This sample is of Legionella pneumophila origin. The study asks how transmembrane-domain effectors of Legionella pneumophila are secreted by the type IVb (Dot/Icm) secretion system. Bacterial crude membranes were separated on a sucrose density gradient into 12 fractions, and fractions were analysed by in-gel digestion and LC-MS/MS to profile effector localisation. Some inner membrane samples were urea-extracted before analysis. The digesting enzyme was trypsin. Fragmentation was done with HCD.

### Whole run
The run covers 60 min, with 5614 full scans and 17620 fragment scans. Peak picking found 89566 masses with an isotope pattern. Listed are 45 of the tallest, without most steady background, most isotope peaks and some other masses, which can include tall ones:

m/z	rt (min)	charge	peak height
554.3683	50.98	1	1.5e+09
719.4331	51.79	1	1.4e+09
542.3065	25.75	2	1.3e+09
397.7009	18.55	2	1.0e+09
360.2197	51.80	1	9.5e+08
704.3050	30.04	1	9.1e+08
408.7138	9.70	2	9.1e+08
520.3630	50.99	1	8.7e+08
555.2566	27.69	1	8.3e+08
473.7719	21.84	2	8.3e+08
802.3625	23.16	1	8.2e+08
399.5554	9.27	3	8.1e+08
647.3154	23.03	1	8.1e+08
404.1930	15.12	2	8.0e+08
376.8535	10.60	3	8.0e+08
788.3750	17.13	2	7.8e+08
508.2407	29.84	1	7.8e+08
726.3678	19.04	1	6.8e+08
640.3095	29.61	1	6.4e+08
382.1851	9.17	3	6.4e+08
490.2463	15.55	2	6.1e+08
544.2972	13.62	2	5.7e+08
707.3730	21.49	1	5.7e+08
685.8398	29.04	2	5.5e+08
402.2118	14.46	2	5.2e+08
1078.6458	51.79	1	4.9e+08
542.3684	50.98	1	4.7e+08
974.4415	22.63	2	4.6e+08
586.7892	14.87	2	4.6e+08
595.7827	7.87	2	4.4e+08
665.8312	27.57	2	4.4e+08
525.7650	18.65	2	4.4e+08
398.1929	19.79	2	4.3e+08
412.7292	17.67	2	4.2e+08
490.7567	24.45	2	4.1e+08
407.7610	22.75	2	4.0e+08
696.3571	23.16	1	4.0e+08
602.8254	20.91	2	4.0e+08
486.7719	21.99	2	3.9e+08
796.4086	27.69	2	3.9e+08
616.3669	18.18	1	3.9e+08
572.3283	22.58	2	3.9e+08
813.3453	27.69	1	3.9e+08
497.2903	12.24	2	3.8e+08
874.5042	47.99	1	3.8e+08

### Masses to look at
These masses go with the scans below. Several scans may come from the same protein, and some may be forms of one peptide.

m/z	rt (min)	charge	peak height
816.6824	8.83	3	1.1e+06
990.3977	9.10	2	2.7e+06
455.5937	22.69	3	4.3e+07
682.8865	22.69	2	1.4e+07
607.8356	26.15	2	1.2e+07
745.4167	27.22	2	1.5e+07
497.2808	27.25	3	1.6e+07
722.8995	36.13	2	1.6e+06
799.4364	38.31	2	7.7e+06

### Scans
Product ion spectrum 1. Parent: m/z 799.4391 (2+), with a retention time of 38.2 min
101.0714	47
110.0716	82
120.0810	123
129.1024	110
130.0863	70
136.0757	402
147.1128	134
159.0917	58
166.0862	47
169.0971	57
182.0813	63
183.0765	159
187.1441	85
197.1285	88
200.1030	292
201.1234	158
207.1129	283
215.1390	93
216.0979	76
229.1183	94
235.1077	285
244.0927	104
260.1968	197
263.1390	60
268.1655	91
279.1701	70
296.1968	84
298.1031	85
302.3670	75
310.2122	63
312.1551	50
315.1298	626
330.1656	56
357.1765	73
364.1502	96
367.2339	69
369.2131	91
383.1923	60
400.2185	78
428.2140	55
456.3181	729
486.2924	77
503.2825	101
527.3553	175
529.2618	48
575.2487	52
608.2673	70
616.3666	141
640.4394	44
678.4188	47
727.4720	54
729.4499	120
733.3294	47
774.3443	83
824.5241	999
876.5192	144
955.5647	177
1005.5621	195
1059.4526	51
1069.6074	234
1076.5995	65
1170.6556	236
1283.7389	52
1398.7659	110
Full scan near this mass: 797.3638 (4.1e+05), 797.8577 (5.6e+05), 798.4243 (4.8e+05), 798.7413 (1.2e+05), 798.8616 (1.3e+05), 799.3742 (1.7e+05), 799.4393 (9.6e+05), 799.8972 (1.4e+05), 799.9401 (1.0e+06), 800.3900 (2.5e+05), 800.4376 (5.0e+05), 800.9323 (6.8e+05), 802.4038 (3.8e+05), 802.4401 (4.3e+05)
Explained peaks:
147.1128  y1
260.1968  y2
456.3181  y4
527.3553  y5
640.4394  y6
727.4720  y7
824.5241  y8
955.5647  y9
1069.6074  y10
1170.6556  y11
1283.7389  y12
1398.7659  y13
200.1030  b2
315.1298  b3
428.2140  b4
529.2618  b5
774.3443  b7
129.1024  y1-18
130.0863  y1-17
183.0765  b2-17
298.1031  b3-17
400.2185  a4
169.0971  internal-AP
187.1441  internal-LT-28
197.1285  internal-PV
201.1234  internal-SL
215.1390  internal-LT
216.0979  internal-TN
229.1183  internal-DL
244.0927  internal-QD
268.1655  internal-APV
310.2122  internal-PVL
312.1551  internal-DLT-18
330.1656  internal-DLT
357.1765  internal-QDL
369.2131  internal-PSLA
101.0714  immonium Q
Likeliest peptide: AQDLTNMPSLAPVLK
Confidence: almost certain
From: Do family serine endopeptidase (JBJ86_02010, A0AAN5PFR8)

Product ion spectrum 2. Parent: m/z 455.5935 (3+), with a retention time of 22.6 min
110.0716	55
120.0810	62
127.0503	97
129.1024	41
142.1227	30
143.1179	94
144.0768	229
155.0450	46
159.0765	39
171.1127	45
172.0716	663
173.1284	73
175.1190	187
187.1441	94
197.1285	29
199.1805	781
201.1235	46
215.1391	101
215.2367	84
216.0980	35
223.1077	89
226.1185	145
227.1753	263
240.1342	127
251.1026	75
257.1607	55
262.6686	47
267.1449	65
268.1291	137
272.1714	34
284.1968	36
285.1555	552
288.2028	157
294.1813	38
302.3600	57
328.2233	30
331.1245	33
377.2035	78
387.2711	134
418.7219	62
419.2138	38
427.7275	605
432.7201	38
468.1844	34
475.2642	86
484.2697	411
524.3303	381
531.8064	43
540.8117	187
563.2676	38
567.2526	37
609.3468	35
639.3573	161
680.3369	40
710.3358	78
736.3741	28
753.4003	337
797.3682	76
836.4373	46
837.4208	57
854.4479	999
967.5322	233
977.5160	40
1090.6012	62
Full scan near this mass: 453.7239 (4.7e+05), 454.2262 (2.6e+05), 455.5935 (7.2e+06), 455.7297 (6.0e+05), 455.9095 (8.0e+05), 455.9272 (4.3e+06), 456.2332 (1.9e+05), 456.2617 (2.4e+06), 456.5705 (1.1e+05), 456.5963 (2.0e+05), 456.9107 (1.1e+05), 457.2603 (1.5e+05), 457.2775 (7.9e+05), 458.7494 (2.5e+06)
Explained peaks:
175.1190  y1
288.2028  y2
387.2711  y3
524.3303  y4
262.6686  y4^2
639.3573  y5
753.4003  y6
377.2035  y6^2
854.4479  y7
427.7275  y7^2
967.5322  y8
484.2697  y8^2
540.8117  y9^2
172.0716  b2
285.1555  b3
736.3741  y6-17
836.4373  y7-18
837.4208  y7-17
418.7219  y7-18^2
419.2138  y7-17^2
475.2642  y8-18^2
531.8064  y9-18^2
155.0450  b2-17
267.1449  b3-18
268.1291  b3-17
144.0768  a2
257.1607  a3
143.1179  internal-GI-28
171.1127  internal-GI
187.1441  internal-IT-28
197.1285  internal-IT-18
199.1805  internal-II-28
215.1391  internal-IT
216.0980  internal-TN
227.1753  internal-II
284.1968  internal-GII
328.2233  internal-IIT
331.1245  internal-TND
468.1844  internal-TNDH
110.0716  immonium H
Likeliest peptide: NGIIITNDHVIR
Confidence: almost certain
From: Do family serine endopeptidase (JBJ86_02010, A0AAN5PFR8)

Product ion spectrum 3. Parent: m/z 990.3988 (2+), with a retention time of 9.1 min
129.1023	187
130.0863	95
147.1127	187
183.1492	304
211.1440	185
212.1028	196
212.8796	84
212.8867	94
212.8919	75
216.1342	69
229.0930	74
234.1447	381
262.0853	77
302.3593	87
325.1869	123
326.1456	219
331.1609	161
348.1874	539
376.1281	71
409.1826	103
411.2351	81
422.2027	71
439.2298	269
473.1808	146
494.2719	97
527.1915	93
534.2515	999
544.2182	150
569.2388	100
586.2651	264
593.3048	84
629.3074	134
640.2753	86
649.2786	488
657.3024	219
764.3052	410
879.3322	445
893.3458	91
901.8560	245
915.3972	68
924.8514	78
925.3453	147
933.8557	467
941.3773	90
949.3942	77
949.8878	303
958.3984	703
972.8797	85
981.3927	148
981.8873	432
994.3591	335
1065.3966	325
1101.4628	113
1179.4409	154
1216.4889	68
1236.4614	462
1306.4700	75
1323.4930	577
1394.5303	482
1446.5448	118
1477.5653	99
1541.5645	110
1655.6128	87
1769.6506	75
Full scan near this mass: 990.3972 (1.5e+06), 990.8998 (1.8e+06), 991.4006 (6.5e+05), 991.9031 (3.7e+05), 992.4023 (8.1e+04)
Explained peaks:
147.1127  y1
234.1447  y2
348.1874  y3
534.2515  y5
649.2786  y6
764.3052  y7
879.3322  y8
994.3591  y9
1065.3966  y10
1179.4409  y11
1236.4614  y12
1323.4930  y13
1394.5303  y14
1541.5645  y15
1655.6128  y16
1769.6506  y17
933.8557  y18^2
211.1440  b2
325.1869  b3
439.2298  b4
586.2651  b5
657.3024  b6
915.3972  b9
1101.4628  b11
1216.4889  b12
1446.5448  b14
129.1023  y1-18
130.0863  y1-17
216.1342  y2-18
331.1609  y3-17
1306.4700  y13-17
1477.5653  y15-64
901.8560  y18-64^2
924.8514  y18-18^2
925.3453  y18-17^2
422.2027  b4-17
569.2388  b5-17
593.3048  b6-64
640.2753  b6-17
183.1492  a2
411.2351  a4
629.3074  a6
958.3984  precursor-64^2
981.3927  precursor-18^2
981.8873  precursor-17^2
212.1028  internal-PN
229.0930  internal-NN
262.0853  internal-NM(+15.99)
326.1456  internal-PNN
376.1281  internal-NNM(+15.99)
473.1808  internal-PNNM(+15.99)
544.2182  internal-PNNM(+15.99)A
Likeliest peptide: LPNNM(+15.99)ASGNADDDDGENSK
Confidence: almost certain
From: Do family serine endopeptidase (JBJ86_02010, A0AAN5PFR8)

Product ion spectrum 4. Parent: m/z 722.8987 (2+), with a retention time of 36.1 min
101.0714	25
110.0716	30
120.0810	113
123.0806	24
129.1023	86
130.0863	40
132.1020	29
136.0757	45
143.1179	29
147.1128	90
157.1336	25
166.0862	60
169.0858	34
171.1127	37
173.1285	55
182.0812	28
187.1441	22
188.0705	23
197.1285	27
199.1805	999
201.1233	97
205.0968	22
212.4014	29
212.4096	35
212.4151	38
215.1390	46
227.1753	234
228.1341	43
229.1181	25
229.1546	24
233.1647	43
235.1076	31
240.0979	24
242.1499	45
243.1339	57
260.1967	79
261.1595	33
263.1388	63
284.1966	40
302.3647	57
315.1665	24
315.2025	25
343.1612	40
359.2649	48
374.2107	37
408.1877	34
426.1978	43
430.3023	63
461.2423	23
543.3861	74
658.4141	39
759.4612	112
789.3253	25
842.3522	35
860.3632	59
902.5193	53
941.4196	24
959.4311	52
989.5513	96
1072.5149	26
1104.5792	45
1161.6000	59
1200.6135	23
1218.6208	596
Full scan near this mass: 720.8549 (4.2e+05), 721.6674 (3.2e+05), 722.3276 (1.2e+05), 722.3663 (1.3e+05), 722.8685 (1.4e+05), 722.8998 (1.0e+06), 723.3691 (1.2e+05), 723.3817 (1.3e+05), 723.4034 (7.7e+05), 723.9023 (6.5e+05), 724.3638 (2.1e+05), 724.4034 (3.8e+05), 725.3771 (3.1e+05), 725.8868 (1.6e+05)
Explained peaks:
147.1128  y1
260.1967  y2
359.2649  y3
430.3023  y4
543.3861  y5
658.4141  y6
759.4612  y7
902.5193  y8
989.5513  y9
1104.5792  y10
1161.6000  y11
1218.6208  y12
227.1753  b2
284.1966  b3
129.1023  y1-18
130.0863  y1-17
1200.6135  y12-18
199.1805  a2
143.1179  internal-IG-28
171.1127  internal-IG
201.1233  internal-DL-28
228.1341  internal-IGG
229.1181  internal-DL
343.1612  internal-IGGD
Likeliest peptide: LIGGDSE(+14.02)TDLAVLK
Confidence: highly likely
From: Do family serine endopeptidase (JBJ86_02010, A0AAN5PFR8)

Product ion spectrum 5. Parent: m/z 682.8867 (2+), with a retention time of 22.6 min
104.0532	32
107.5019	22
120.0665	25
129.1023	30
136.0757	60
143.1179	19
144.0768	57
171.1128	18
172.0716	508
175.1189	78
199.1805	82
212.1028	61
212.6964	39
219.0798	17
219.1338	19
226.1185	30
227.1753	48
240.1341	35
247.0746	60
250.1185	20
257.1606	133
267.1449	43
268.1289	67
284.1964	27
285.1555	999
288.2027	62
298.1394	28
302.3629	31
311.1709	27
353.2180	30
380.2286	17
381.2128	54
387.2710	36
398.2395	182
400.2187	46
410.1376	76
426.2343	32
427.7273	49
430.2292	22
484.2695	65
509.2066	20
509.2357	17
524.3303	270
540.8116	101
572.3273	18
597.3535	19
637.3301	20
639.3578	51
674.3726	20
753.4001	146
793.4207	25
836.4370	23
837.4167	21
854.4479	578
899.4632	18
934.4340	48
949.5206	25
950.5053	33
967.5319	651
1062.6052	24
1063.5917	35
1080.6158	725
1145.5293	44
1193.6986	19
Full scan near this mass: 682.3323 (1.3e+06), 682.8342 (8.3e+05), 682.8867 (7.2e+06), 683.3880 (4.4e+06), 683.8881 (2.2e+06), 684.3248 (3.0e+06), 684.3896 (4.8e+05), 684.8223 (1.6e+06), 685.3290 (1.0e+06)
Same neutral mass as scan 2, at another charge and at about the same time. The peaks in common include that scan's y4, y5, y6, y7, y7^2, y8, y8^2 and y9^2.
Explained peaks:
175.1189  y1
288.2027  y2
387.2710  y3
524.3303  y4
639.3578  y5
753.4001  y6
854.4479  y7
427.7273  y7^2
967.5319  y8
484.2695  y8^2
1080.6158  y9
540.8116  y9^2
1193.6986  y10
597.3535  y10^2
172.0716  b2
285.1555  b3
398.2395  b4
836.4370  y7-18
837.4167  y7-17
949.5206  y8-18
950.5053  y8-17
1062.6052  y9-18
1063.5917  y9-17
267.1449  b3-18
268.1289  b3-17
380.2286  b4-18
381.2128  b4-17
144.0768  a2
257.1606  a3
674.3726  precursor-17^2
143.1179  internal-GI-28
171.1128  internal-GI
199.1805  internal-II-28
227.1753  internal-II
284.1964  internal-GII
Likeliest peptide: NGIIITNDHVIR
Confidence: almost certain
From: Do family serine endopeptidase (JBJ86_02010, A0AAN5PFR8)

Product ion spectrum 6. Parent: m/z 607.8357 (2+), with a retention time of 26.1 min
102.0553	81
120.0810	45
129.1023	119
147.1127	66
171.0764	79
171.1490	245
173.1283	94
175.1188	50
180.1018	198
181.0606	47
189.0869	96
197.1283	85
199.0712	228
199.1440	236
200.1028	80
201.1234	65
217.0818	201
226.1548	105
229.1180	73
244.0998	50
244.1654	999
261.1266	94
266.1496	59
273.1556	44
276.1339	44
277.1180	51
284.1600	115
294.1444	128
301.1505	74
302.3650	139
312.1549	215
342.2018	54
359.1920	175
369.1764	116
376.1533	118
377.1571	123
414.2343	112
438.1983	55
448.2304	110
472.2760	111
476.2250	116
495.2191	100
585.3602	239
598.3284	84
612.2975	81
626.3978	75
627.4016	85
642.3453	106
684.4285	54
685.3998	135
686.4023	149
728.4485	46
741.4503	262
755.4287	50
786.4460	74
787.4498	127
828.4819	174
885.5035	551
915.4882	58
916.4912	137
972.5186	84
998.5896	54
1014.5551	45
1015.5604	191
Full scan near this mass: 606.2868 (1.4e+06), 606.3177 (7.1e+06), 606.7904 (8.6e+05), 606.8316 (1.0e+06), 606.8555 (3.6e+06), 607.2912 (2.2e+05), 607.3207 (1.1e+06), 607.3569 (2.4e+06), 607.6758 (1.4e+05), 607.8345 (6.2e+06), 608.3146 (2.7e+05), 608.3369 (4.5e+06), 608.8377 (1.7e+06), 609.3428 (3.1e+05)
Explained peaks:
147.1127  y1
244.1654  y2
359.1920  y3
472.2760  y4
585.3602  y5
684.4285  y6
741.4503  y7
828.4819  y8
885.5035  y9
998.5896  y10
217.0818  b2
129.1023  y1-18
226.1548  y2-18
199.0712  b2-18
312.1549  b3-18
369.1764  b4-18
612.2975  b7-18
102.0553  a1
189.0869  a2
173.1283  internal-SI-28
201.1234  internal-SI
229.1180  internal-ID
301.1505  internal-GSGV
342.2018  internal-IID
Likeliest peptide: ESIGSGVIIDPK
Confidence: almost certain
From: Do family serine endopeptidase (JBJ86_02010, A0AAN5PFR8)

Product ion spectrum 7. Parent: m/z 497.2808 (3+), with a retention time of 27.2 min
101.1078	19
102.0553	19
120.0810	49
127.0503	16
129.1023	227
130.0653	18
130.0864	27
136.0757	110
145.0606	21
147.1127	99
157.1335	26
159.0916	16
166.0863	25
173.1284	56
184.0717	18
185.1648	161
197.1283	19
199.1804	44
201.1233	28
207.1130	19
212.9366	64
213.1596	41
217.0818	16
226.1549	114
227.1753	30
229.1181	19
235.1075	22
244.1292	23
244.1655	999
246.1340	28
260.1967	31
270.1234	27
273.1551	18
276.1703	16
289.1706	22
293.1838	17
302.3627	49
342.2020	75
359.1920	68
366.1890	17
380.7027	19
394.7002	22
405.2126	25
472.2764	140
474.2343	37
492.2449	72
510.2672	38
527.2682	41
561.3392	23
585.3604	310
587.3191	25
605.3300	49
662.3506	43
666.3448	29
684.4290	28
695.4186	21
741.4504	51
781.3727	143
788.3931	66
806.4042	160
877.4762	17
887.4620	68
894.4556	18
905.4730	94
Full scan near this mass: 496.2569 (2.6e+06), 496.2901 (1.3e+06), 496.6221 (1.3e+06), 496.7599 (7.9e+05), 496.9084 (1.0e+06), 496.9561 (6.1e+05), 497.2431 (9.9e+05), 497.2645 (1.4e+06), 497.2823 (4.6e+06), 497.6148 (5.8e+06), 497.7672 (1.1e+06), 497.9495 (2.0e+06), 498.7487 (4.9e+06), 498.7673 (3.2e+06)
Compared with scan 6, the neutral mass is about 275.16 Da heavier. Recurring here: scan 6's y1, y2, y3, y4, y5, y6 and y7. Shifted by that mass: that scan's b2 to 492.2449 (b4 here).
Explained peaks:
147.1127  y1
244.1655  y2
359.1920  y3
472.2764  y4
585.3604  y5
293.1838  y5^2
684.4290  y6
741.4504  y7
276.1703  b2
405.2126  b3
492.2449  b4
605.3300  b5
662.3506  b6
806.4042  b8
905.4730  b9
129.1023  y1-18
130.0864  y1-17
226.1549  y2-18
474.2343  b4-18
587.3191  b5-18
366.1890  b7-18^2
788.3931  b8-18
394.7002  b8-18^2
887.4620  b9-18
101.1078  a1
877.4762  a9
127.0503  internal-GS-18
145.0606  internal-GS
173.1284  internal-SI-28
185.1648  internal-VI-28
199.1804  internal-II-28
201.1233  internal-SI
213.1596  internal-VI
217.0818  internal-ES
227.1753  internal-II
229.1181  internal-ID
244.1292  internal-SGV
342.2020  internal-IID
102.0553  immonium E
120.0810  immonium F
Likeliest peptide: KFESIGSGVIIDPK
Confidence: almost certain
From: Do family serine endopeptidase (JBJ86_02010, A0AAN5PFR8)

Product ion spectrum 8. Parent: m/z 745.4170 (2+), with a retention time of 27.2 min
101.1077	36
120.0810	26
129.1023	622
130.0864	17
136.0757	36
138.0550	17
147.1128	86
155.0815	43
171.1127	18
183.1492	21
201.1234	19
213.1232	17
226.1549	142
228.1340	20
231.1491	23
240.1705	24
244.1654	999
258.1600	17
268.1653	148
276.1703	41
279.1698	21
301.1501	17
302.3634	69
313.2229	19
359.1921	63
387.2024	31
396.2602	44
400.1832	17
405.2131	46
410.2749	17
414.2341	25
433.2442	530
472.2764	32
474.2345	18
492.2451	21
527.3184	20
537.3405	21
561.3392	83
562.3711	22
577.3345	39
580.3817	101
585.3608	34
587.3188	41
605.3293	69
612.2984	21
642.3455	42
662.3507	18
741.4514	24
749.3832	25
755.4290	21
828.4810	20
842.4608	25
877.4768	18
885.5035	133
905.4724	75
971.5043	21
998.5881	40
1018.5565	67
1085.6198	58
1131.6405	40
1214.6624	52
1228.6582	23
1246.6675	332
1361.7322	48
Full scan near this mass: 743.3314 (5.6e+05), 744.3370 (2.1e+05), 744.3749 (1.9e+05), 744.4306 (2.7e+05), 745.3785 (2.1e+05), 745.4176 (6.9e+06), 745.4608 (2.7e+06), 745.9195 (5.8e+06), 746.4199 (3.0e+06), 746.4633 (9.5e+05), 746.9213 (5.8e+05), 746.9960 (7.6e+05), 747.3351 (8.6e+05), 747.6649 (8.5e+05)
Same neutral mass as scan 7, in a different charge state and at about the same time. Recurring here: that scan's b6, b9, y1, y2, y3, y4, y5 and y7.
Explained peaks:
147.1128  y1
244.1654  y2
359.1921  y3
472.2764  y4
585.3608  y5
741.4514  y7
828.4810  y8
885.5035  y9
998.5881  y10
1085.6198  y11
1214.6624  y12
1361.7322  y13
276.1703  b2
405.2131  b3
492.2451  b4
605.3293  b5
662.3507  b6
749.3832  b7
905.4724  b9
1018.5565  b10
1131.6405  b11
1246.6675  b12
129.1023  y1-18
130.0864  y1-17
226.1549  y2-18
258.1600  b2-18
387.2024  b3-18
474.2345  b4-18
587.3188  b5-18
1228.6582  b12-18
101.1077  a1
577.3345  a5
877.4768  a9
171.1127  internal-IG
201.1234  internal-SI
301.1501  internal-GSGV
120.0810  immonium F
Likeliest peptide: KFESIGSGVIIDPK
Confidence: almost certain
From: Do family serine endopeptidase (JBJ86_02010, A0AAN5PFR8)

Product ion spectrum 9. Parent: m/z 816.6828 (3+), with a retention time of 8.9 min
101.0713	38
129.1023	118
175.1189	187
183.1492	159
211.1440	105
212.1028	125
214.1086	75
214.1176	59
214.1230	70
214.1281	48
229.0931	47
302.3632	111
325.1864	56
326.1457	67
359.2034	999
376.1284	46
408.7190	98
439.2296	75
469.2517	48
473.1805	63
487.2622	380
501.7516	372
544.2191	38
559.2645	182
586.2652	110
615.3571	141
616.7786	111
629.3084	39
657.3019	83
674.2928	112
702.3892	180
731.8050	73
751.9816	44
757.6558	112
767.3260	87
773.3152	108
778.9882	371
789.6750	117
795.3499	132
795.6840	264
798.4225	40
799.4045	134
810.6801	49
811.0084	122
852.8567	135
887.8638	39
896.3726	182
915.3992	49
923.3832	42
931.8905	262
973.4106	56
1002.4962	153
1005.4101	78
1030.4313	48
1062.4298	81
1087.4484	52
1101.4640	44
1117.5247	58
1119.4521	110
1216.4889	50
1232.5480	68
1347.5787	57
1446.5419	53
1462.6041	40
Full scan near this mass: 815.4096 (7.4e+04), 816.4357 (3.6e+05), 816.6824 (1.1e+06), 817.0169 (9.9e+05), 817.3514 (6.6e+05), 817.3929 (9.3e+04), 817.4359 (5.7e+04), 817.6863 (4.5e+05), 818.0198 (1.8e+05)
Compared with scan 3, this peptide measures about 468.24 Da heavier. Recurring here: that scan's b3, b4, b5, b6, b9, b11, b12 and b14. Shifted by that mass: scan 3's y1 to 615.3571 (y5 here), y2 to 702.3892 (y6 here), y5 to 1002.4962 (y9 here), y6 to 1117.5247 (y10 here), y7 to 1232.5480 (y11 here).
Explained peaks:
175.1189  y1
359.2034  y3
487.2622  y4
615.3571  y5
702.3892  y6
408.7190  y7^2
1002.4962  y9
501.7516  y9^2
1117.5247  y10
559.2645  y10^2
1232.5480  y11
616.7786  y11^2
1347.5787  y12
674.2928  y12^2
1462.6041  y13
731.8050  y13^2
767.3260  y14^2
852.8567  y16^2
896.3726  y17^2
931.8905  y18^2
1005.4101  y19^2
1062.4298  y20^2
1119.4521  y21^2
778.9882  y22^3
211.1440  b2
325.1864  b3
439.2296  b4
586.2652  b5
657.3019  b6
915.3992  b9
1101.4640  b11
1216.4889  b12
1446.5419  b14
469.2517  y4-18
798.4225  y7-18
799.4045  y7-17
887.8638  y17-17^2
923.3832  y18-17^2
973.4106  y19-64^2
1030.4313  y20-64^2
1087.4484  y21-64^2
183.1492  a2
629.3084  a6
795.3499  precursor-64^3
810.6801  precursor-18^3
811.0084  precursor-17^3
212.1028  internal-PN
229.0931  internal-NN
326.1457  internal-PNN
376.1284  internal-NNM(+15.99)
473.1805  internal-PNNM(+15.99)
544.2191  internal-PNNM(+15.99)A
101.0713  immonium Q
795.6840  precursor-64^3 M+1
Likeliest peptide: LPNNM(+15.99)ASGNADDDDGENSKQPSR
Confidence: almost certain
From: Do family serine endopeptidase (JBJ86_02010, A0AAN5PFR8)

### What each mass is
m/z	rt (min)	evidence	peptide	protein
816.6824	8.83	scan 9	LPNNM(+15.99)ASGNADDDDGENSKQPSR	Do family serine endopeptidase (A0AAN5PFR8)
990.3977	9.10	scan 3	LPNNM(+15.99)ASGNADDDDGENSK	Do family serine endopeptidase (A0AAN5PFR8)
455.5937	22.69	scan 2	NGIIITNDHVIR	Do family serine endopeptidase (A0AAN5PFR8)
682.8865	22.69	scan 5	NGIIITNDHVIR	Do family serine endopeptidase (A0AAN5PFR8)
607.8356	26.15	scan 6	ESIGSGVIIDPK	Do family serine endopeptidase (A0AAN5PFR8)
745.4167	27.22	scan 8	KFESIGSGVIIDPK	Do family serine endopeptidase (A0AAN5PFR8)
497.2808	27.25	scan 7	KFESIGSGVIIDPK	Do family serine endopeptidase (A0AAN5PFR8)
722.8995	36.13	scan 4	LIGGDSE(+14.02)TDLAVLK	Do family serine endopeptidase (A0AAN5PFR8)
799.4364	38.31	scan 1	AQDLTNMPSLAPVLK	Do family serine endopeptidase (A0AAN5PFR8)

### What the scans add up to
- Scans 1, 2, 3, 4, 5, 6, 7, 8 and 9: 7 peptides of Do family serine endopeptidase (JBJ86_02010, A0AAN5PFR8). These scans cover residues 31-45, 60-82, 89-114 and 133-146 of its 466 residues.